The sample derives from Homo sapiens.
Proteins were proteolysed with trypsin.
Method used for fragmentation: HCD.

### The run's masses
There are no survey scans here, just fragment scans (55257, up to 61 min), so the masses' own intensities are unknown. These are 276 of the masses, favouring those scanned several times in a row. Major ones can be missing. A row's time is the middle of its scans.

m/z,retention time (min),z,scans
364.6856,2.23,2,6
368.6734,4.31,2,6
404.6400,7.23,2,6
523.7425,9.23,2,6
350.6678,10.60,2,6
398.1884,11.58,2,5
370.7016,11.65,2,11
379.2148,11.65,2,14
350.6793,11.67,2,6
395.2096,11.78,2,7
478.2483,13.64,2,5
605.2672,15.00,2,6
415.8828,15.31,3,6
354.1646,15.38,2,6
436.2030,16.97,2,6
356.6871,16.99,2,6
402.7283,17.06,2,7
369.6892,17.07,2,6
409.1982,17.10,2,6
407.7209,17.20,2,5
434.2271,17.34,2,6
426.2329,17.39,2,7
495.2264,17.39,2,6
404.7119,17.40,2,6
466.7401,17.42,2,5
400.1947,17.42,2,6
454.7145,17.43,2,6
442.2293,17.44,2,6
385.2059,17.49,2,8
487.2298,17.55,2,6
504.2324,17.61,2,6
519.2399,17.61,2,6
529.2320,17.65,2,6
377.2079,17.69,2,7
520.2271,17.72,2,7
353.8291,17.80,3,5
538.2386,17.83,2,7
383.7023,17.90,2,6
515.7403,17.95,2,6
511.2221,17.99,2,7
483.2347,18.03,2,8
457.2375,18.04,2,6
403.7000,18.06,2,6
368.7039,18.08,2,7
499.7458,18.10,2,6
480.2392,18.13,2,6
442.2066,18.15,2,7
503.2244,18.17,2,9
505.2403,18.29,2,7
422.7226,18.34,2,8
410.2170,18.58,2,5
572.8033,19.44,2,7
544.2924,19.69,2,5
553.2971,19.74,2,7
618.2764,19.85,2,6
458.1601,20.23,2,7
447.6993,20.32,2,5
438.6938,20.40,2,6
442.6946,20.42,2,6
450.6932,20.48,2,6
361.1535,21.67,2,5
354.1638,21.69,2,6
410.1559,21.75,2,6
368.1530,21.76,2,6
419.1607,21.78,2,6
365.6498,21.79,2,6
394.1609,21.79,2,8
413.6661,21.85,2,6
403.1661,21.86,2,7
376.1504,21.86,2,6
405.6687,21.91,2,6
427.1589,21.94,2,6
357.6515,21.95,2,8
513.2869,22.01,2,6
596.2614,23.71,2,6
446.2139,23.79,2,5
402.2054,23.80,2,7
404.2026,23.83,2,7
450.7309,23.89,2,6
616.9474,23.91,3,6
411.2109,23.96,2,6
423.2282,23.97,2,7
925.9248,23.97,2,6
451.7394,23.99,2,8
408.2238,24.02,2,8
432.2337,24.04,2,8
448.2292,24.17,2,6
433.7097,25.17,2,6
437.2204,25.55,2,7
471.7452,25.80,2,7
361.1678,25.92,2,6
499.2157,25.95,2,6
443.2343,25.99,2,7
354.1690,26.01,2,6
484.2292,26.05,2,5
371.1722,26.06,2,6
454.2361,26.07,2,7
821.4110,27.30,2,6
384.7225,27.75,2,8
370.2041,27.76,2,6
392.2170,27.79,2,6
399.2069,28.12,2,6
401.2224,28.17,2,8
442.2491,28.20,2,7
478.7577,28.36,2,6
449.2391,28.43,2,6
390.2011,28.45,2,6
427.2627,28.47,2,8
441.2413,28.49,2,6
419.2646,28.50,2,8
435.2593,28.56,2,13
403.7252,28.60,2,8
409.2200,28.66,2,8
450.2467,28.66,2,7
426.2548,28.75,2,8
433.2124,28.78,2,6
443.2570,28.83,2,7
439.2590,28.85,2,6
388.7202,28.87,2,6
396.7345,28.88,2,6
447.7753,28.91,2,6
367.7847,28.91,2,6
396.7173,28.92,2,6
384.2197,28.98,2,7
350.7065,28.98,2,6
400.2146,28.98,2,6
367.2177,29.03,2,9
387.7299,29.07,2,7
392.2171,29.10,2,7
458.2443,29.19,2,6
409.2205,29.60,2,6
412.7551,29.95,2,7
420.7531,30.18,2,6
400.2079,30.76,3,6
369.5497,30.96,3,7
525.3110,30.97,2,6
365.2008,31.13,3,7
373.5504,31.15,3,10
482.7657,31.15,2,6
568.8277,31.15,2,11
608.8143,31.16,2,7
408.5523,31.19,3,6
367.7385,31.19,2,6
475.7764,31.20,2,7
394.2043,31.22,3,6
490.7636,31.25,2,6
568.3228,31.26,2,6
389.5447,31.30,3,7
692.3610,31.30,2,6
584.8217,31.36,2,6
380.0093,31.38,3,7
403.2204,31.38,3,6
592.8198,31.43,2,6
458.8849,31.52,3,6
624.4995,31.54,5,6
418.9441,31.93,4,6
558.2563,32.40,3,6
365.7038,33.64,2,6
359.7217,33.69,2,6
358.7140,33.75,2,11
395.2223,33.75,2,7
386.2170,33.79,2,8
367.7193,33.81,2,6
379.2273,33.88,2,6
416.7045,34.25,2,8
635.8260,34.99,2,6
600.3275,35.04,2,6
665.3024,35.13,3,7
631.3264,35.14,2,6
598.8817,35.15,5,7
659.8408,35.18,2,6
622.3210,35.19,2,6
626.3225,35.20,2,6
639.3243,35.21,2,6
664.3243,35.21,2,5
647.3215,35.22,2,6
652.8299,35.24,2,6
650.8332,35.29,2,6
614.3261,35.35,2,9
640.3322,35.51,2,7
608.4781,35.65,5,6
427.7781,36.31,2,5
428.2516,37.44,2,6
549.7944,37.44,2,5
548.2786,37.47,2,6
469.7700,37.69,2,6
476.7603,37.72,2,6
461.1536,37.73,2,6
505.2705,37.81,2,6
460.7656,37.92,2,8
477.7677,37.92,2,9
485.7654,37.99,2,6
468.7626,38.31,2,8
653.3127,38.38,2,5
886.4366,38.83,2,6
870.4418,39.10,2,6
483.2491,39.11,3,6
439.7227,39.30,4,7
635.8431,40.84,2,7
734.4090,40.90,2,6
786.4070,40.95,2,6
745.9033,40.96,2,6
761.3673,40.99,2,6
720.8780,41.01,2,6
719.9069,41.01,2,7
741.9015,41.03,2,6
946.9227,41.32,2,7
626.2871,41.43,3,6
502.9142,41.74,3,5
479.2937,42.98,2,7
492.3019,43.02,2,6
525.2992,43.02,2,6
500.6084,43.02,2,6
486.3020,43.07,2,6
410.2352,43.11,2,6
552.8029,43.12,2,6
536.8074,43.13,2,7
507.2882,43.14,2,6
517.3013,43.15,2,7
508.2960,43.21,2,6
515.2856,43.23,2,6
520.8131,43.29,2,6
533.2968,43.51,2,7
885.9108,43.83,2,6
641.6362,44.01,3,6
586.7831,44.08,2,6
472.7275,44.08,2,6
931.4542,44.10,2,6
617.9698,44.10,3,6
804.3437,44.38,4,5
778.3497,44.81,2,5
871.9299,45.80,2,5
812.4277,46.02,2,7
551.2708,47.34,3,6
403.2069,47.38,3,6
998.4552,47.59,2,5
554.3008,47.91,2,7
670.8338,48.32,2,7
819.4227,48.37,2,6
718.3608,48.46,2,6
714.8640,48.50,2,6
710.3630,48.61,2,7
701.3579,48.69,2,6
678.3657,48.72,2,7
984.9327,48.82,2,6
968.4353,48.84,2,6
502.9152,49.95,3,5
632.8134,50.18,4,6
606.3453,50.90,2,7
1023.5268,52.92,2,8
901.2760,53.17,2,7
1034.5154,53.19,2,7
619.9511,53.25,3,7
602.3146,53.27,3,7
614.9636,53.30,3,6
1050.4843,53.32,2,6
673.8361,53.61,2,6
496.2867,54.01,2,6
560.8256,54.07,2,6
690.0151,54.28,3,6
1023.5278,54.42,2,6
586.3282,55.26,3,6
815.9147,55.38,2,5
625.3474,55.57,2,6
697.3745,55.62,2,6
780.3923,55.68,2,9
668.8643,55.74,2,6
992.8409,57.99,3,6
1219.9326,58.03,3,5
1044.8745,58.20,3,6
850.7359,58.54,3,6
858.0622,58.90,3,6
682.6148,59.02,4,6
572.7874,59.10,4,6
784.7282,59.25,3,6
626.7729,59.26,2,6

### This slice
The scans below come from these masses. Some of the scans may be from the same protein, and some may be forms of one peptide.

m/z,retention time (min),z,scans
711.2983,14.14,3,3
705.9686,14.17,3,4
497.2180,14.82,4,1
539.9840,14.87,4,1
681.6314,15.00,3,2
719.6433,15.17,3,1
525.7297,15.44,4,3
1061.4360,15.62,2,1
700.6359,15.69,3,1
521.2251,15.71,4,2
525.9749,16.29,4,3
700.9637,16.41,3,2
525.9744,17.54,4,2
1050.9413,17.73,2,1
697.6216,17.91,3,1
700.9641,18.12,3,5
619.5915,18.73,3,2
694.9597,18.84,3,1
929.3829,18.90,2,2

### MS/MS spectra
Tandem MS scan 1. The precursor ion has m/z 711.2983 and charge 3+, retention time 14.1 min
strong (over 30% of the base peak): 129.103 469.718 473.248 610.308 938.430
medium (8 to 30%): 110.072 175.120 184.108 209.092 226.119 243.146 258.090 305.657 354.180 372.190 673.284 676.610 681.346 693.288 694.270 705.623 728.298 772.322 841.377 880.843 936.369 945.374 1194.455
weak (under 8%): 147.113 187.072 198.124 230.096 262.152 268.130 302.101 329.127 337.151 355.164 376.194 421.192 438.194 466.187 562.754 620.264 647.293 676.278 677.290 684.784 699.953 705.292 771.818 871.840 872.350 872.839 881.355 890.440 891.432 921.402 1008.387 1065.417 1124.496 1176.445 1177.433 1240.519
Proposed peptides:
1) NKEW[Dioxidation]SSEDGEPC[Carbamidomethyl]AHPNSR: 0.90
Matched peaks:
y1: 175.12
y2: 262.15
y3: 376.19
y4: 473.25
y5: 610.31
y5^2: 305.66
y6: 681.35
y7: 841.38
y7^2: 421.19
y8: 938.43
y8^2: 469.72
y10: 1124.50
y10^2: 562.75
y11^2: 620.26
y12^2: 684.78
y13^2: 728.30
y14^2: 771.82
y15^2: 880.84
y16^2: 945.37
y17^3: 673.28
b2: 243.15
b3: 372.19
b5: 677.29
b8: 1008.39
b9: 1065.42
b10: 1194.46
y8-17: 921.40
y12-17^2: 676.28
y15-18^2: 871.84
y16-18^2: 936.37
b2-17: 226.12
b3-18: 354.18
b3-17: 355.16
b10-18: 1176.45
b10-17: 1177.43
prec-18^3: 705.29
prec-17^3: 705.62
int(GE): 187.07
int(PC[Carbamidomethyl]-28): 230.10
int(PC[Carbamidomethyl]): 258.09
int(EDG): 302.10
int(PC[Carbamidomethyl]A): 329.13
int(PC[Carbamidomethyl]AH): 466.19
imm(H): 110.07
y14^2 iso1: 772.32
y15-18^2 iso1: 872.35

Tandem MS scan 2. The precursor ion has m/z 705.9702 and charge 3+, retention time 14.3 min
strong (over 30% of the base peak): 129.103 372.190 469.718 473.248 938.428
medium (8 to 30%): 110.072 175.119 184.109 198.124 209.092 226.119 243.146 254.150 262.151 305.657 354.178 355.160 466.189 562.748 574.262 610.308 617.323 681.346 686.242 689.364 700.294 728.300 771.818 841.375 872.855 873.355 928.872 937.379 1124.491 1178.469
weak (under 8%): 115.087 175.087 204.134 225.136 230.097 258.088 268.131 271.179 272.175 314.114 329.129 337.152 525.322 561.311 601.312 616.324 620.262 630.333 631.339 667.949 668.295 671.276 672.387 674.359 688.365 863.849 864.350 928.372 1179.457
Against scan 1, the neutral mass is about 15.98 Da lighter. Shared peaks include that scan's y7, y8, y8^2, y10, y10^2, y11^2, y13^2 and y14^2. Moved by the same mass, divided by the ion's charge: that scan's b10 to 1178.47, y15^2 to 872.86, y16^2 to 937.38, y17^3 to 667.95.
Proposed peptides:
1) NKEW[Oxidation]SSEDGEPC[Carbamidomethyl]AHPNSR: 0.90
Matched peaks:
y1: 175.12
y2: 262.15
y4: 473.25
y5: 610.31
y5^2: 305.66
y6: 681.35
y7: 841.38
y8: 938.43
y8^2: 469.72
y10: 1124.49
y10^2: 562.75
y11^2: 620.26
y13^2: 728.30
y14^2: 771.82
y15^2: 872.86
y16^2: 937.38
y17^3: 667.95
b2: 243.15
b3: 372.19
b4: 574.26
b10: 1178.47
y15-18^2: 863.85
y15-17^2: 864.35
y16-18^2: 928.37
y16-17^2: 928.87
b2-18: 225.14
b2-17: 226.12
b3-18: 354.18
b3-17: 355.16
prec-17^3: 700.29
int(PC[Carbamidomethyl]A): 329.13
int(PC[Carbamidomethyl]AH): 466.19
imm(H): 110.07
y15^2 iso1: 873.36

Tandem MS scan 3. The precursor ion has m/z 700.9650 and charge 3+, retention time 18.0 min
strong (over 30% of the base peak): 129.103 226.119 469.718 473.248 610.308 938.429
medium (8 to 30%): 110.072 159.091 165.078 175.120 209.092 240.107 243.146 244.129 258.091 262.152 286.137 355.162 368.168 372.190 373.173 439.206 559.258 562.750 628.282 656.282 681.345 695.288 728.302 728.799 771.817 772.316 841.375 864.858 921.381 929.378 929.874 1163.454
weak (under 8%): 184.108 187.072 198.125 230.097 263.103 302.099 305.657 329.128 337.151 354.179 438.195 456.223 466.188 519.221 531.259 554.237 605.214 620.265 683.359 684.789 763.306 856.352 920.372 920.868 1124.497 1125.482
Relative to scan 2, this peptide measures about 15.02 Da lighter. The peaks in common include that scan's y7, y8, y8^2, y10, y10^2, y11^2, y13^2 and y14^2. Shifted by that mass: that scan's b4 to 559.26, b10 to 1163.45.
Proposed peptides:
1) N[Deamidated]KEWSSEDGEPC[Carbamidomethyl]AHPNSR: 0.90
Matched peaks:
y1: 175.12
y2: 262.15
y4: 473.25
y5: 610.31
y5^2: 305.66
y6: 681.35
y7: 841.38
y8: 938.43
y8^2: 469.72
y10: 1124.50
y10^2: 562.75
y11^2: 620.27
y12^2: 684.79
y13^2: 728.30
y14^2: 771.82
y15^2: 864.86
y16^2: 929.38
b2: 244.13
b3: 373.17
b4: 559.26
b10: 1163.45
b16^2: 920.37
y4-17: 456.22
y10-17^2: 554.24
y14-17^2: 763.31
y15-17^2: 856.35
y16-17^2: 920.87
b2-18: 226.12
b3-18: 355.16
a4: 531.26
prec-17^3: 695.29
int(GE): 187.07
int(PC[Carbamidomethyl]-28): 230.10
int(PC[Carbamidomethyl]): 258.09
int(EDG): 302.10
int(PC[Carbamidomethyl]A): 329.13
int(PC[Carbamidomethyl]AH): 466.19
imm(H): 110.07
imm(W): 159.09
y13^2 iso1: 728.80
y14^2 iso1: 772.32
y16^2 iso1: 929.87

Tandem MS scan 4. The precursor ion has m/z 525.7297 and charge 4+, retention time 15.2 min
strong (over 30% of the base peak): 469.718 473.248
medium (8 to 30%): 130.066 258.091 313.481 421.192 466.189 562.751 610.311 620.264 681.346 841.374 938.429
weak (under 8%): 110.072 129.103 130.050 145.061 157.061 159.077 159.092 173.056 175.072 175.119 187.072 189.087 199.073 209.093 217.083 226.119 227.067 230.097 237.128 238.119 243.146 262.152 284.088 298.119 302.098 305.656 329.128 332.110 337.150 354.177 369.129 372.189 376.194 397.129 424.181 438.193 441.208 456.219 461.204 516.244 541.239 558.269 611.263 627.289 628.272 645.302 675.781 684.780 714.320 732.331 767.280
Compared with scan 3, this peptide measures about 0.98 Da lighter. The peaks in common include scan 3's y5^2, y6, y7, y8, y8^2, y10^2, y11^2 and y12^2. Moved by the same mass: that scan's b2 to 243.15, b3 to 372.19, b4 to 558.27.
Proposed peptides:
1) NKEWSSEDGEPC[Carbamidomethyl]AHPNSR: 0.99
Matched peaks:
y1: 175.12
y2: 262.15
y3: 376.19
y4: 473.25
y4^2: 237.13
y5: 610.31
y5^2: 305.66
y6: 681.35
y7: 841.37
y7^2: 421.19
y8: 938.43
y8^2: 469.72
y8^3: 313.48
y10^2: 562.75
y11^2: 620.26
y12^2: 684.78
b2: 243.15
b3: 372.19
b4: 558.27
b5: 645.30
b6: 732.33
y4-17: 456.22
y8-17^2: 461.20
y11-18^2: 611.26
y12-18^2: 675.78
b2-17: 226.12
b3-18: 354.18
b4-17: 541.24
b5-18: 627.29
b5-17: 628.27
b6-18: 714.32
int(DG-28): 145.06
int(SS-18): 157.06
int(GE-28): 159.08
int(DG): 173.06
int(SS): 175.07
int(GE): 187.07
int(SE-28): 189.09
int(SE-18): 199.07
int(SE): 217.08
int(PC[Carbamidomethyl]-28): 230.10
int(PC[Carbamidomethyl]): 258.09
int(EDG-18): 284.09
int(EDG): 302.10
int(PC[Carbamidomethyl]A): 329.13
int(SED): 332.11
int(PC[Carbamidomethyl]AH): 466.19
imm(H): 110.07
imm(W): 159.09

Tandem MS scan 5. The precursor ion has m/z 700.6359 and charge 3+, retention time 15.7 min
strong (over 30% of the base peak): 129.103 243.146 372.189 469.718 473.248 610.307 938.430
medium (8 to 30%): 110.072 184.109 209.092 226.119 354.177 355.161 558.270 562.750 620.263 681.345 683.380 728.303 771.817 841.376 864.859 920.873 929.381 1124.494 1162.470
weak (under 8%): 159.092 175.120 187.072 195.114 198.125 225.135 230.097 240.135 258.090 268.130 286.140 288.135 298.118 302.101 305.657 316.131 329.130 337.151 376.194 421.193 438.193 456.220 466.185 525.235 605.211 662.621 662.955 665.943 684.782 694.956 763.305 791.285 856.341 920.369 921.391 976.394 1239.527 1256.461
Same neutral mass as scan 4, in a different charge state. Shared peaks include that scan's y6, y7, y7^2, y8, y8^2, y10^2, y11^2 and y12^2.
Proposed peptides:
1) NKEWSSEDGEPC[Carbamidomethyl]AHPNSR: 0.99
Matched peaks:
y1: 175.12
y3: 376.19
y4: 473.25
y5: 610.31
y5^2: 305.66
y6: 681.35
y7: 841.38
y7^2: 421.19
y8: 938.43
y8^2: 469.72
y10: 1124.49
y10^2: 562.75
y11: 1239.53
y11^2: 620.26
y12^2: 684.78
y13^2: 728.30
y14^2: 771.82
y15^2: 864.86
y16^2: 929.38
y17^3: 662.62
b2: 243.15
b3: 372.19
b4: 558.27
b10: 1162.47
y4-17: 456.22
y9-18^2: 525.24
y14-17^2: 763.31
y15-17^2: 856.34
y16-18^2: 920.37
y16-17^2: 920.87
b2-18: 225.14
b2-17: 226.12
b3-18: 354.18
b3-17: 355.16
prec-17^3: 694.96
int(GE): 187.07
int(PC[Carbamidomethyl]-28): 230.10
int(PC[Carbamidomethyl]): 258.09
int(EW-28): 288.14
int(EW-18): 298.12
int(EDG): 302.10
int(EW): 316.13
int(PC[Carbamidomethyl]A): 329.13
int(PC[Carbamidomethyl]AH): 466.19
imm(H): 110.07
imm(W): 159.09
y17^3 iso1: 662.96

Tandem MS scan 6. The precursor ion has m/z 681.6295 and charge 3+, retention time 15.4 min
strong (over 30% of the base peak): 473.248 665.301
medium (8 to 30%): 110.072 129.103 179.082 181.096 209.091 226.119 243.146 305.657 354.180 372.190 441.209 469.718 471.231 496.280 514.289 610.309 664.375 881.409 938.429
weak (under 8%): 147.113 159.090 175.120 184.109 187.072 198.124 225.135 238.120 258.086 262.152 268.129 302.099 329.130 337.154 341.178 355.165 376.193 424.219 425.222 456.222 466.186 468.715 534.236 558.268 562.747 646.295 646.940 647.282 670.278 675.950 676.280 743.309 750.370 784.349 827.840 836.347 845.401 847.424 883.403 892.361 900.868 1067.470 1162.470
Compared with scan 5, the neutral mass is about 57.02 Da lighter. The peaks in common include that scan's b3, b4, b10, y1, y3, y4, y5 and y5^2. Moved by the same mass, divided by the ion's charge: that scan's y7 to 784.35, y8 to 881.41, y8^2 to 441.21, y10 to 1067.47, y10^2 to 534.24.
Proposed peptides:
1) NKEWSSEDGEPCAHPNSR: 0.98
Matched peaks:
y1: 175.12
y2: 262.15
y3: 376.19
y4: 473.25
y5: 610.31
y5^2: 305.66
y6^2: 341.18
y7: 784.35
y8: 881.41
y8^2: 441.21
y10: 1067.47
y10^2: 534.24
y14^2: 743.31
y15^2: 836.35
y16^2: 900.87
b2: 243.15
b3: 372.19
b4: 558.27
b10: 1162.47
y4-17: 456.22
y15-17^2: 827.84
y16-17^2: 892.36
b2-18: 225.14
b2-17: 226.12
b3-18: 354.18
b3-17: 355.17
prec-17^3: 675.95
int(GE): 187.07
int(EDG): 302.10
imm(H): 110.07
imm(W): 159.09
prec-17^3 iso1: 676.28

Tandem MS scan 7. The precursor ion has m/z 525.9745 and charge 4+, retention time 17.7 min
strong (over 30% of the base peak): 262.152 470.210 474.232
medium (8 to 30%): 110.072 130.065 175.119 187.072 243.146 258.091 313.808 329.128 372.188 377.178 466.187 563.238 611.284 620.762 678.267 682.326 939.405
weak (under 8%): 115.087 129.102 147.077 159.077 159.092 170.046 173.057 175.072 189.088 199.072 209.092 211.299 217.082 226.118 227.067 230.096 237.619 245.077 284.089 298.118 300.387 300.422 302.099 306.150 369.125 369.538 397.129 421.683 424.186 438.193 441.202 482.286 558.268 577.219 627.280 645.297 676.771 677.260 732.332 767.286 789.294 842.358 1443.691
Compared with scan 4, this peptide measures about 0.98 Da heavier. The peaks in common include that scan's b2, b3, b4, b5, b6, y1 and y2. Shifted by that mass, divided by the ion's charge: scan 4's y3 to 377.18, y4 to 474.23, y4^2 to 237.62, y5 to 611.28, y5^2 to 306.15.
Proposed peptides:
1) NKEWSSEDGEPC[Carbamidomethyl]AHPN[Deamidated]SR: 0.99
Matched peaks:
y1: 175.12
y2: 262.15
y3: 377.18
y4: 474.23
y4^2: 237.62
y5: 611.28
y5^2: 306.15
y6: 682.33
y7: 842.36
y7^2: 421.68
y8: 939.41
y8^2: 470.21
y8^3: 313.81
y10^2: 563.24
y11^2: 620.76
b2: 243.15
b3: 372.19
b4: 558.27
b5: 645.30
b6: 732.33
b2-17: 226.12
int(SS-28): 147.08
int(GE-28): 159.08
int(DG): 173.06
int(SS): 175.07
int(GE): 187.07
int(SE-28): 189.09
int(SE-18): 199.07
int(SE): 217.08
int(ED-18): 227.07
int(PC[Carbamidomethyl]-28): 230.10
int(ED): 245.08
int(PC[Carbamidomethyl]): 258.09
int(EDG-18): 284.09
int(EDG): 302.10
int(PC[Carbamidomethyl]A): 329.13
int(PC[Carbamidomethyl]AH): 466.19
int(PC[Carbamidomethyl]AHPN[Deamidated]): 678.27
imm(H): 110.07
imm(W): 159.09

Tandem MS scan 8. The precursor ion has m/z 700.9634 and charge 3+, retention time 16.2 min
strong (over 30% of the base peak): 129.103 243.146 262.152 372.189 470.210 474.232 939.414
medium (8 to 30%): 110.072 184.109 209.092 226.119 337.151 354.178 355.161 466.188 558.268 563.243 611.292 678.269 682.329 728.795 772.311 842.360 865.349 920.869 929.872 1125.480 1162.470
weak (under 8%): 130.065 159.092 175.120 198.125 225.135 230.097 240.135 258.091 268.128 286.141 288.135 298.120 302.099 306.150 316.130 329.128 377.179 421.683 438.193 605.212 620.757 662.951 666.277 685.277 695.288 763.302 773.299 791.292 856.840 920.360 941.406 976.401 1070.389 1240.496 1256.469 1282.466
Same neutral mass as scan 7, at another charge. Recurring here: scan 7's y5^2, y6, y7, y7^2, y8, y8^2, y10^2 and y11^2.
Proposed peptides:
1) NKEWSSEDGEPC[Carbamidomethyl]AHPN[Deamidated]SR: 0.99
Matched peaks:
y1: 175.12
y2: 262.15
y3: 377.18
y4: 474.23
y5: 611.29
y5^2: 306.15
y6: 682.33
y7: 842.36
y7^2: 421.68
y8: 939.41
y8^2: 470.21
y10: 1125.48
y10^2: 563.24
y11: 1240.50
y11^2: 620.76
y12^2: 685.28
y13^2: 728.80
y14^2: 772.31
y15^2: 865.35
y16^2: 929.87
y17^3: 662.95
b2: 243.15
b3: 372.19
b4: 558.27
b8: 976.40
b10: 1162.47
b16^2: 920.36
y14-18^2: 763.30
y15-17^2: 856.84
y16-18^2: 920.87
b2-18: 225.14
b2-17: 226.12
b3-18: 354.18
b3-17: 355.16
prec-17^3: 695.29
int(PC[Carbamidomethyl]-28): 230.10
int(PC[Carbamidomethyl]): 258.09
int(EW-28): 288.14
int(EW-18): 298.12
int(EDG): 302.10
int(EW): 316.13
int(PC[Carbamidomethyl]A): 329.13
int(PC[Carbamidomethyl]AH): 466.19
int(PC[Carbamidomethyl]AHPN[Deamidated]): 678.27
imm(H): 110.07
imm(W): 159.09

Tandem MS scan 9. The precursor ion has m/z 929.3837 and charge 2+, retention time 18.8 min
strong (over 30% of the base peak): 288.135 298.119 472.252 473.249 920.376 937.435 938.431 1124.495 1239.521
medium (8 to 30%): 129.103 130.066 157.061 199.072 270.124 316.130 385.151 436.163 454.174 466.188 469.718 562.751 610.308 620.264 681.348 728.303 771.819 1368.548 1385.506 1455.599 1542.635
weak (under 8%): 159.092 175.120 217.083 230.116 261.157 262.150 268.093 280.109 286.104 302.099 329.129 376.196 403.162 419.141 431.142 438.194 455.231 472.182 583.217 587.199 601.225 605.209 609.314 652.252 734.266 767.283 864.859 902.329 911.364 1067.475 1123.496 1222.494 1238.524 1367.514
Relative to scan 6, this peptide measures about 185.11 Da lighter. Shared peaks include that scan's y1, y2, y3, y4 and y5.
Proposed peptides:
1) EWSSEDGEPC[Carbamidomethyl]AHPNSR: 0.99
Matched peaks:
y1: 175.12
y2: 262.15
y3: 376.20
y4: 473.25
y5: 610.31
y6: 681.35
y8: 938.43
y8^2: 469.72
y9: 1067.48
y10: 1124.50
y10^2: 562.75
y11: 1239.52
y11^2: 620.26
y13: 1455.60
y13^2: 728.30
y14: 1542.64
y14^2: 771.82
y15^2: 864.86
b2: 316.13
b3: 403.16
b6: 734.27
b12: 1385.51
y11-17: 1222.49
b2-18: 298.12
b3-18: 385.15
b4-18: 472.18
b5-18: 601.23
a2: 288.14
prec-18^2: 920.38
int(SE-18): 199.07
int(SE): 217.08
int(EDG): 302.10
int(PC[Carbamidomethyl]A): 329.13
int(SSED): 419.14
int(EDGE): 431.14
int(PC[Carbamidomethyl]AH): 466.19
imm(W): 159.09

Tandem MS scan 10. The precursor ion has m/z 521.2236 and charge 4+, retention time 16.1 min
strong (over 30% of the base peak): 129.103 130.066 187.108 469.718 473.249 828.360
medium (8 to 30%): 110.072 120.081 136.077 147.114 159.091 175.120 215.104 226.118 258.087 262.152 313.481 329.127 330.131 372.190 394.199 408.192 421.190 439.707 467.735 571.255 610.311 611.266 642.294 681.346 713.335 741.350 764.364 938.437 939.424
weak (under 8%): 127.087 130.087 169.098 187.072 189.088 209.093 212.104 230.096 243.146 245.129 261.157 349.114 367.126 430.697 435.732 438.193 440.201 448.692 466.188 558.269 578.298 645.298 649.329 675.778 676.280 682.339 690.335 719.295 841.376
Relative to scan 5, this peptide measures about 18.02 Da lighter. The peaks in common include scan 5's y1, y4, y5, y6, y7, y7^2, y8 and y8^2. Moved by the same mass, divided by the ion's charge: that scan's y11^2 to 611.27, y12^2 to 675.78, y13^2 to 719.30.
Proposed peptides:
1) NKEWSSED[Dehydrated]GEPC[Carbamidomethyl]AHPNSR: 0.55
2) NKEWSSEDGE[Dehydrated]PC[Carbamidomethyl]AHPNSR: 0.30
3) other: 0.15
Matched peaks under the best match:
y1: 175.12
y2: 262.15
y4: 473.25
y5: 610.31
y6: 681.35
y7: 841.38
y7^2: 421.19
y8: 938.44
y8^2: 469.72
y8^3: 313.48
y11^2: 611.27
y12^2: 675.78
y13^2: 719.30
b2: 243.15
b3: 372.19
b4: 558.27
b5: 645.30
y2-17: 245.13
b2-17: 226.12
int(PC[Carbamidomethyl]A): 329.13
int(PC[Carbamidomethyl]AH): 466.19
imm(H): 110.07
imm(W): 159.09
y12^2 iso1: 676.28

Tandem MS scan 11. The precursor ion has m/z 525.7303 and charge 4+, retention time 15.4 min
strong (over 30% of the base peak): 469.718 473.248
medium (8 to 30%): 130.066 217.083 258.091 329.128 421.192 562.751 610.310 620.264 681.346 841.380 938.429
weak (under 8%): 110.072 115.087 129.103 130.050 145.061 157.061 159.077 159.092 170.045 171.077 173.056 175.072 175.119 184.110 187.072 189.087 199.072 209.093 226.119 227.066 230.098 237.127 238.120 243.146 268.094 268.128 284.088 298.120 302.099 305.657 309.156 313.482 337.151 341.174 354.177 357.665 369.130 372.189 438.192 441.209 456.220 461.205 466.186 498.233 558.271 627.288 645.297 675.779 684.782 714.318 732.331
The same precursor as scan 4 and at about the same time. Recurring here: scan 4's y7, y7^2, y8, y8^2, y8^3, y10^2, y11^2 and y12^2.
Proposed peptides:
1) NKEWSSEDGEPC[Carbamidomethyl]AHPNSR: 0.99
Matched peaks:
y1: 175.12
y4: 473.25
y4^2: 237.13
y5: 610.31
y5^2: 305.66
y6: 681.35
y6^2: 341.17
y7: 841.38
y7^2: 421.19
y8: 938.43
y8^2: 469.72
y8^3: 313.48
y10^2: 562.75
y11^2: 620.26
y12^2: 684.78
b2: 243.15
b3: 372.19
b4: 558.27
b5: 645.30
b6: 732.33
y4-17: 456.22
y8-17^2: 461.21
y12-18^2: 675.78
b2-17: 226.12
b3-18: 354.18
b5-18: 627.29
b6-18: 714.32
b6-18^2: 357.67
int(DG-28): 145.06
int(SS-18): 157.06
int(GE-28): 159.08
int(DG): 173.06
int(SS): 175.07
int(GE): 187.07
int(SE-28): 189.09
int(SE-18): 199.07
int(SE): 217.08
int(PC[Carbamidomethyl]-28): 230.10
int(PC[Carbamidomethyl]): 258.09
int(EDG-18): 284.09
int(EDG): 302.10
int(PC[Carbamidomethyl]A): 329.13
int(PC[Carbamidomethyl]AH): 466.19
imm(H): 110.07
imm(W): 159.09

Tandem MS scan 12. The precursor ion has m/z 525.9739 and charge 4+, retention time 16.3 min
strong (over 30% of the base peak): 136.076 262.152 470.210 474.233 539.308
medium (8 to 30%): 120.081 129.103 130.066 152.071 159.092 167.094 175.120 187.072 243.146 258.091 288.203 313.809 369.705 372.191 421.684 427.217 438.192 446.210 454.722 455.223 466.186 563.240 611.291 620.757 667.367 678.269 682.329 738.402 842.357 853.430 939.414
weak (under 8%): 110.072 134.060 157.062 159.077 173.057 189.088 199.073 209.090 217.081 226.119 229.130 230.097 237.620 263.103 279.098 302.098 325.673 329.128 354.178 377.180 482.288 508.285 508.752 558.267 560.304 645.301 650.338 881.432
Same neutral mass as scan 8, at another charge and at about the same time. Shared peaks include scan 8's y5, y6, y7, y7^2, y8, y8^2, y10^2 and y11^2.
Proposed peptides:
1) NKEWSSEDGEPC[Carbamidomethyl]AHPN[Deamidated]SR: 0.99
Matched peaks:
y1: 175.12
y2: 262.15
y3: 377.18
y4: 474.23
y4^2: 237.62
y5: 611.29
y6: 682.33
y7: 842.36
y7^2: 421.68
y8: 939.41
y8^2: 470.21
y8^3: 313.81
y10^2: 563.24
y11^2: 620.76
b2: 243.15
b3: 372.19
b4: 558.27
b5: 645.30
b2-17: 226.12
b3-18: 354.18
int(GE-28): 159.08
int(DG): 173.06
int(GE): 187.07
int(SE-28): 189.09
int(SE-18): 199.07
int(SE): 217.08
int(PC[Carbamidomethyl]-28): 230.10
int(PC[Carbamidomethyl]): 258.09
int(EDG): 302.10
int(PC[Carbamidomethyl]A): 329.13
int(PC[Carbamidomethyl]AH): 466.19
int(PC[Carbamidomethyl]AHPN[Deamidated]): 678.27
imm(H): 110.07
imm(W): 159.09

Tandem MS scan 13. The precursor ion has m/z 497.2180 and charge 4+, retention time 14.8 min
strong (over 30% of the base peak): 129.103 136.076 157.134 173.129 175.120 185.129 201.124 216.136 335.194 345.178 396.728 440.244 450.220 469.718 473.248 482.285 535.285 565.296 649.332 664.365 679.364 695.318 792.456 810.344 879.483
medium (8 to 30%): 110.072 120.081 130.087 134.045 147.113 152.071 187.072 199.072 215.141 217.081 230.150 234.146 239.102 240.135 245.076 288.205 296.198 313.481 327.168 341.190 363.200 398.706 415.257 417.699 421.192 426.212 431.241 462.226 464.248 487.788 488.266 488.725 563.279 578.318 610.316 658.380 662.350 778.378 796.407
Compared with scan 5, this peptide measures about 114.04 Da lighter. Shared peaks include that scan's y1, y4, y7^2 and y8^2.
Proposed peptides:
1) KEWSSEDGEPC[Carbamidomethyl]AHPNSR: 0.90
Matched peaks:
y1: 175.12
y4: 473.25
y7^2: 421.19
y8^2: 469.72
y8^3: 313.48
b2-18: 240.14
b3-18: 426.21
a2: 230.15
imm(H): 110.07

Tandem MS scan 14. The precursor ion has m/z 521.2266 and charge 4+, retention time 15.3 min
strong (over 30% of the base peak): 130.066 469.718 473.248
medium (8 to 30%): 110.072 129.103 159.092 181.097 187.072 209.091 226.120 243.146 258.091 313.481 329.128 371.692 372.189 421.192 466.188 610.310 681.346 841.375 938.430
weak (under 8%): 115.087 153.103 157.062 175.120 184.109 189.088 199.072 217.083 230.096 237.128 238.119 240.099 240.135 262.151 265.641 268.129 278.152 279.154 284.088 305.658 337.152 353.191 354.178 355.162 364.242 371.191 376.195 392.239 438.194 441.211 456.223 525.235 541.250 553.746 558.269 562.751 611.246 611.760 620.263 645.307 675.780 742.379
Proposed peptides: not identified

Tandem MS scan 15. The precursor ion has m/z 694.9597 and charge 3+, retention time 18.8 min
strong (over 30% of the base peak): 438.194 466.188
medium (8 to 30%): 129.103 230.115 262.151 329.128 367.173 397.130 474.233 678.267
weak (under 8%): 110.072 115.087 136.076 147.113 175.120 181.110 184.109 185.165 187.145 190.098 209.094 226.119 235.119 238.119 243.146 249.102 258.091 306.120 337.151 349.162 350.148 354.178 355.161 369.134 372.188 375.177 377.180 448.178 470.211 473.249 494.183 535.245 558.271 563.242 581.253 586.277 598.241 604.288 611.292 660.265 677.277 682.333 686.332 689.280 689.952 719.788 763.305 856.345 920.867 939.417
Proposed peptides: no reliable match

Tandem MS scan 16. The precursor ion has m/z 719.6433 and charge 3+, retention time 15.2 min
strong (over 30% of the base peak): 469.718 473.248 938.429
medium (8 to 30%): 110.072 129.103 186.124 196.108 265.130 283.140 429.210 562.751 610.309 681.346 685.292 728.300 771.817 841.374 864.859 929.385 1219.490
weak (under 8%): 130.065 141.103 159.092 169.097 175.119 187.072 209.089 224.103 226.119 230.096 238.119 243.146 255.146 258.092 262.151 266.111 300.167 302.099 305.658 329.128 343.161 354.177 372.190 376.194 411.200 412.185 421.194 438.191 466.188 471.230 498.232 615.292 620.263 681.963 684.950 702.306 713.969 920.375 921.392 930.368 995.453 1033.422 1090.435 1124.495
Proposed peptides:
1) NK[Carbamidomethyl]EWSSEDGEPC[Carbamidomethyl]AHPNSR: 0.45
2) [Carbamidomethyl]-NKEWSSEDGEPC[Carbamidomethyl]AHPNSR: 0.30
3) other: 0.25
Matched peaks under the best match:
y1: 175.12
y2: 262.15
y3: 376.19
y4: 473.25
y5: 610.31
y5^2: 305.66
y6: 681.35
y7: 841.37
y7^2: 421.19
y8: 938.43
y8^2: 469.72
y10: 1124.50
y10^2: 562.75
y11^2: 620.26
y13^2: 728.30
y14^2: 771.82
y15^2: 864.86
y16^2: 929.39
b2: 300.17
b3: 429.21
b4: 615.29
b8: 1033.42
b10: 1219.49
y16-18^2: 920.38
b2-17: 283.14
b3-18: 411.20
b3-17: 412.19
b5-17: 685.29
prec-17^3: 713.97
int(GE): 187.07
int(PC[Carbamidomethyl]-28): 230.10
int(PC[Carbamidomethyl]): 258.09
int(EDG): 302.10
int(PC[Carbamidomethyl]A): 329.13
int(PC[Carbamidomethyl]AH): 466.19
imm(H): 110.07
imm(W): 159.09

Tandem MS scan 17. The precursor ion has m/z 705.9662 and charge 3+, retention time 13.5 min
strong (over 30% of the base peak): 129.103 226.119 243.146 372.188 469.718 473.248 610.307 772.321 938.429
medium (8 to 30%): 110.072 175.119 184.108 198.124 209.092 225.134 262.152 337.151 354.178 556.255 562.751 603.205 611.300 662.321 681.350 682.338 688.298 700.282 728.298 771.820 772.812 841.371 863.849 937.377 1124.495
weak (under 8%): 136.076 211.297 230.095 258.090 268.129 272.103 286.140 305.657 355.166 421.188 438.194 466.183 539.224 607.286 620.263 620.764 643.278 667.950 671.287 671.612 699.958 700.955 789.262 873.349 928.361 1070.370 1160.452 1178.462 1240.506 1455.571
The same precursor as scan 2. The peaks in common include that scan's y8^2, y10, y10^2, y11^2, y13^2, y14^2, y16^2 and y17^3.
Proposed peptides:
1) NKEW[Oxidation]SSEDGEPC[Carbamidomethyl]AHPNSR: 0.90
Matched peaks:
y1: 175.12
y2: 262.15
y4: 473.25
y5: 610.31
y5^2: 305.66
y6: 681.35
y7: 841.37
y7^2: 421.19
y8: 938.43
y8^2: 469.72
y10: 1124.50
y10^2: 562.75
y11^2: 620.26
y13^2: 728.30
y14^2: 771.82
y16^2: 937.38
y17^3: 667.95
b2: 243.15
b3: 372.19
b10: 1178.46
y15-18^2: 863.85
b2-18: 225.13
b2-17: 226.12
b3-18: 354.18
b3-17: 355.17
b4-18: 556.26
b10-18: 1160.45
prec-18^3: 699.96
int(PC[Carbamidomethyl]-28): 230.10
int(PC[Carbamidomethyl]): 258.09
imm(H): 110.07
y11^2 iso1: 620.76
y14^2 iso1: 772.32

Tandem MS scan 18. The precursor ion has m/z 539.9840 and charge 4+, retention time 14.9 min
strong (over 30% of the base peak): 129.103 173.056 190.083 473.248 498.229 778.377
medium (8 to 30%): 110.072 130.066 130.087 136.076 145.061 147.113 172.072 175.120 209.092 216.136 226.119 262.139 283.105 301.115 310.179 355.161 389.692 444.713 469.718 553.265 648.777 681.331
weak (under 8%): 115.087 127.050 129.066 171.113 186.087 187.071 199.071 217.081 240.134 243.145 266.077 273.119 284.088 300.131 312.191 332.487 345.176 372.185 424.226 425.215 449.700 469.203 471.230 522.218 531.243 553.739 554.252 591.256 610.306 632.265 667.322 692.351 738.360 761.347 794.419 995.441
Against scan 11, the neutral mass is about 57.01 Da heavier. Shared peaks include scan 11's b2, b3, y1 and y4. Moved by the same mass, divided by the ion's charge: scan 11's y5 to 667.32, y6 to 738.36, y7^2 to 449.70, y8 to 995.44, y8^2 to 498.23.
Proposed peptides:
1) NKEWSSEDGEPC[Carbamidomethyl]AH[Carbamidomethyl]PNSR: 0.70
2) other: 0.30
Matched peaks:
y1: 175.12
y4: 473.25
y5: 667.32
y6: 738.36
y7^2: 449.70
y7^3: 300.13
y8: 995.44
y8^2: 498.23
y8^3: 332.49
y10^2: 591.26
y11^2: 648.78
b2: 243.15
b3: 372.19
y9-18^2: 553.74
b2-17: 226.12
b3-17: 355.16
imm(H): 110.07

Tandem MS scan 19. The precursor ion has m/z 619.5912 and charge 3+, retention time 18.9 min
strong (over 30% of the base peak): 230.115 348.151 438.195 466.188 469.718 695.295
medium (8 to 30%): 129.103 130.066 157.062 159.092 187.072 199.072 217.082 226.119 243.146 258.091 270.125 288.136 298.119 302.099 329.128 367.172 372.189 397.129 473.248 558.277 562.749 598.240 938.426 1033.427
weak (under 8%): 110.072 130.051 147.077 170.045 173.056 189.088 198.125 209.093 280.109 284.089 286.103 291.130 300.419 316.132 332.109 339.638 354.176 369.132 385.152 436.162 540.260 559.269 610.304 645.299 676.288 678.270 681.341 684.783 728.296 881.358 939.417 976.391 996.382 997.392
Compared with scan 6, this peptide measures about 186.11 Da lighter. Shared peaks include scan 6's b2, b3 and b4. Moved by the same mass, divided by the ion's charge: that scan's y7 to 598.24 (y5 here), y8 to 695.30 (y6 here), y8^2 to 348.15 (y6^2 here), y10 to 881.36 (y8 here).
Proposed peptides:
1) NKEWSSEDGEPC[Carbamidomethyl]AHPN: 0.99
Matched peaks:
y2: 230.12
y3: 367.17
y5: 598.24
y6: 695.30
y6^2: 348.15
y8: 881.36
y9: 996.38
b2: 243.15
b3: 372.19
b4: 558.28
b5: 645.30
b8: 976.39
b9: 1033.43
y6-17: 678.27
y6-17^2: 339.64
b2-17: 226.12
b3-18: 354.18
b4-18: 540.26
int(EDG-18): 284.09
int(EDG): 302.10
int(PC[Carbamidomethyl]A): 329.13
int(SED): 332.11
int(C[Carbamidomethyl]AH): 369.13
int(PC[Carbamidomethyl]AH): 466.19
imm(H): 110.07
imm(W): 159.09
y9 iso1: 997.39

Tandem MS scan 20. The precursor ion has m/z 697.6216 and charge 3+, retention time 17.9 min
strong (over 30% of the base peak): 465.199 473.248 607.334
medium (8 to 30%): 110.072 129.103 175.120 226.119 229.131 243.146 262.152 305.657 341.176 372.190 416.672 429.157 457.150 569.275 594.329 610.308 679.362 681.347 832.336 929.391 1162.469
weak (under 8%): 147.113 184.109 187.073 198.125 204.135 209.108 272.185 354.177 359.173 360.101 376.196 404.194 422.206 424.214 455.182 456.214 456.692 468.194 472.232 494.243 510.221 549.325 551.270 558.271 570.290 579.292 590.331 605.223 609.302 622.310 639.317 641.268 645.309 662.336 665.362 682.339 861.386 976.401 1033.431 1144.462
Compared with scan 5, this peptide measures about 9.04 Da lighter. The peaks in common include scan 5's b4, b10, y1, y3, y4, y5, y5^2 and y6. Moved by the same mass, divided by the ion's charge: scan 5's y7 to 832.34, y7^2 to 416.67, y8 to 929.39, y8^2 to 465.20.
Proposed peptides:
1) NKEWSSEDGEPC[Trioxidation]AHPNSR: 0.90
Matched peaks:
y1: 175.12
y2: 262.15
y3: 376.20
y4: 473.25
y5: 610.31
y5^2: 305.66
y6: 681.35
y6^2: 341.18
y7: 832.34
y7^2: 416.67
y8: 929.39
y8^2: 465.20
b2: 243.15
b3: 372.19
b4: 558.27
b5: 645.31
b7: 861.39
b8: 976.40
b9: 1033.43
b10: 1162.47
y3-17: 359.17
y8-17^2: 456.69
b2-17: 226.12
b3-18: 354.18
b10-18: 1144.46
int(GE): 187.07
int(C[Trioxidation]AH): 360.10
int(PC[Trioxidation]AH): 457.15
imm(H): 110.07

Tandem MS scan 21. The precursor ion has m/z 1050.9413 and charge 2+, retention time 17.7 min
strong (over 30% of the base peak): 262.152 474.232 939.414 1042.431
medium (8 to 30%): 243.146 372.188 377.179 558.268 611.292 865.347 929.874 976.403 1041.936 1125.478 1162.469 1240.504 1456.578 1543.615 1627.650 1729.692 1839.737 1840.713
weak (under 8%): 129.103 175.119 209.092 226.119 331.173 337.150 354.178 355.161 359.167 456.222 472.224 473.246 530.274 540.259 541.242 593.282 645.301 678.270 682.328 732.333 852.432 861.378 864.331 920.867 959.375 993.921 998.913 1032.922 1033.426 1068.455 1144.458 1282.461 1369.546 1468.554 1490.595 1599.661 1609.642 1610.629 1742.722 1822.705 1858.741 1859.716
The same neutral mass as scan 8, in a different charge state. Shared peaks include that scan's y4, y5, y6, y8, y10, y11, y15^2 and y16^2.
Proposed peptides:
1) NKEWSSEDGEPC[Carbamidomethyl]AHPN[Deamidated]SR: 0.99
Matched peaks:
y1: 175.12
y2: 262.15
y3: 377.18
y4: 474.23
y5: 611.29
y6: 682.33
y8: 939.41
y9: 1068.46
y10: 1125.48
y11: 1240.50
y12: 1369.55
y13: 1456.58
y14: 1543.62
y15: 1729.69
y15^2: 865.35
y16: 1858.74
y16^2: 929.87
y17^2: 993.92
b2: 243.15
b3: 372.19
b4: 558.27
b5: 645.30
b6: 732.33
b7: 861.38
b8: 976.40
b9: 1033.43
b10: 1162.47
b13: 1490.60
b14: 1627.65
b16: 1839.74
y3-18: 359.17
y4-18: 456.22
y5-18: 593.28
y16-18: 1840.71
y16-18^2: 920.87
b2-17: 226.12
b3-18: 354.18
b3-17: 355.16
b4-18: 540.26
b4-17: 541.24
b8-17: 959.38
b10-18: 1144.46
b14-18: 1609.64
b14-17: 1610.63
b16-17: 1822.71
a4: 530.27
a14: 1599.66
prec-18^2: 1041.94
prec-17^2: 1042.43
int(PC[Carbamidomethyl]AHPN[Deamidated]): 678.27

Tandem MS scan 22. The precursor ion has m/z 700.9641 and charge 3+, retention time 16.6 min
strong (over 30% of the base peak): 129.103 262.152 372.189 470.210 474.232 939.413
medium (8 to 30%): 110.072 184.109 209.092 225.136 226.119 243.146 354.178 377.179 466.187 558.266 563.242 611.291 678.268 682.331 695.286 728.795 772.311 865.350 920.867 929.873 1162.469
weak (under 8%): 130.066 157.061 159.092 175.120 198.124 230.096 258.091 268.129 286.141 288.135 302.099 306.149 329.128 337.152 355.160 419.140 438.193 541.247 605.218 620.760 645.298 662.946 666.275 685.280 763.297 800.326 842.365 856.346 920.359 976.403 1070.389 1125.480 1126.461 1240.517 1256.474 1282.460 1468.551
Same neutral mass as scan 7, in a different charge state. The peaks in common include that scan's y5, y5^2, y6, y7, y8, y8^2, y10^2 and y11^2.
Proposed peptides:
1) NKEWSSEDGEPC[Carbamidomethyl]AHPN[Deamidated]SR: 0.99
Matched peaks:
y1: 175.12
y2: 262.15
y3: 377.18
y4: 474.23
y5: 611.29
y5^2: 306.15
y6: 682.33
y7: 842.37
y8: 939.41
y8^2: 470.21
y10: 1125.48
y10^2: 563.24
y11^2: 620.76
y12^2: 685.28
y13^2: 728.80
y14^2: 772.31
y15^2: 865.35
y16^2: 929.87
y17^3: 662.95
b2: 243.15
b3: 372.19
b4: 558.27
b5: 645.30
b8: 976.40
b10: 1162.47
y15-18^2: 856.35
y16-18^2: 920.87
b2-18: 225.14
b2-17: 226.12
b3-18: 354.18
b3-17: 355.16
b4-17: 541.25
prec-17^3: 695.29
int(PC[Carbamidomethyl]-28): 230.10
int(PC[Carbamidomethyl]): 258.09
int(EDG): 302.10
int(PC[Carbamidomethyl]A): 329.13
int(SSED): 419.14
int(PC[Carbamidomethyl]AH): 466.19
int(PC[Carbamidomethyl]AHPN[Deamidated]): 678.27
imm(H): 110.07
imm(W): 159.09

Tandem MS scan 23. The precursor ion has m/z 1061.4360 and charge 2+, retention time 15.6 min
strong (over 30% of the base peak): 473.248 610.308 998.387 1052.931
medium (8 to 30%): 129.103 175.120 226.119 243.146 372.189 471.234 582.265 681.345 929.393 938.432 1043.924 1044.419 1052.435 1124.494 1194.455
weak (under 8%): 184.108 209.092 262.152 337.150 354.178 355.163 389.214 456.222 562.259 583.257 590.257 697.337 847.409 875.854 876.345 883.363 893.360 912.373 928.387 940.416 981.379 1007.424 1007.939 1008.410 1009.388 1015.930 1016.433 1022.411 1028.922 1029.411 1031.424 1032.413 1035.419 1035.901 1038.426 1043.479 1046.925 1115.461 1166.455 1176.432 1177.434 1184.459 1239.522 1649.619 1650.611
Relative to scan 11, the neutral mass is about 21.97 Da heavier. The peaks in common include that scan's b2, b3, y1, y4, y5, y6 and y8.
Proposed peptides:
1) NKEWSSEDGEPC[Carbamidomethyl]AHPNSR and a sodium ion in place of a proton (+21.982 Da), position not fixed by the fragments: 0.90
Matched peaks:
y1: 175.12
y2: 262.15
y4: 473.25
y5: 610.31
y6: 681.35
y8: 938.43
y10: 1124.49
y11: 1239.52
y15^2: 875.85
b2: 243.15
b3: 372.19
b7: 883.36
b8: 998.39
b10: 1184.46
b14: 1649.62
y4-17: 456.22
b2-17: 226.12
b3-18: 354.18
b3-17: 355.16
prec-18^2: 1052.44
prec-17^2: 1052.93

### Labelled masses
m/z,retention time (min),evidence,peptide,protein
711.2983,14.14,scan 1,NKEW[Dioxidation]SSEDGEPC[Carbamidomethyl]AHPNSR,PCK1
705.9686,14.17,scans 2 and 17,NKEW[Oxidation]SSEDGEPC[Carbamidomethyl]AHPNSR,PCK1
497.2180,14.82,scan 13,KEWSSEDGEPC[Carbamidomethyl]AHPNSR,PCK1
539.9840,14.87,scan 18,NKEWSSEDGEPC[Carbamidomethyl]AH[Carbamidomethyl]PNSR (uncertain),"PCK1, if the peptide is right"
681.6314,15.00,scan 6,NKEWSSEDGEPCAHPNSR,PCK1
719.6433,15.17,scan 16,NK[Carbamidomethyl]EWSSEDGEPC[Carbamidomethyl]AHPNSR (only a guess),"PCK1, if the peptide is right"
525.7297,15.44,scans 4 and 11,NKEWSSEDGEPC[Carbamidomethyl]AHPNSR,PCK1
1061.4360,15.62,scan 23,"NKEWSSEDGEPC[Carbamidomethyl]AHPNSR plus a sodium ion in place of a proton (+21.982 Da), site not determined",PCK1
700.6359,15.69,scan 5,NKEWSSEDGEPC[Carbamidomethyl]AHPNSR,PCK1
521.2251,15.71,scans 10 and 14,NKEWSSED[Dehydrated]GEPC[Carbamidomethyl]AHPNSR (site uncertain),PCK1
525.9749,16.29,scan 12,NKEWSSEDGEPC[Carbamidomethyl]AHPN[Deamidated]SR,PCK1
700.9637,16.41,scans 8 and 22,NKEWSSEDGEPC[Carbamidomethyl]AHPN[Deamidated]SR,PCK1
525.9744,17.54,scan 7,NKEWSSEDGEPC[Carbamidomethyl]AHPN[Deamidated]SR,PCK1
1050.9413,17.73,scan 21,NKEWSSEDGEPC[Carbamidomethyl]AHPN[Deamidated]SR,PCK1
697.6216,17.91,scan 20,NKEWSSEDGEPC[Trioxidation]AHPNSR,PCK1
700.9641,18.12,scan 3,N[Deamidated]KEWSSEDGEPC[Carbamidomethyl]AHPNSR,PCK1
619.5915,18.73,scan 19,NKEWSSEDGEPC[Carbamidomethyl]AHPN,PCK1
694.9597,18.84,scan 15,unknown,-
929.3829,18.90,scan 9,EWSSEDGEPC[Carbamidomethyl]AHPNSR,PCK1

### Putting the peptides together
- Scans 1, 2, 3, 4, 5, 6, 7, 8, 9, 10, 11, 12, 13, 17, 19, 20, 21, 22 and 23: 4 peptides of Phosphoenolpyruvate carboxykinase, cytosolic [GTP] (PCK1, P35558). These scans cover residues 388-405 of its 622 residues. Scans 16 and 18 may belong here too.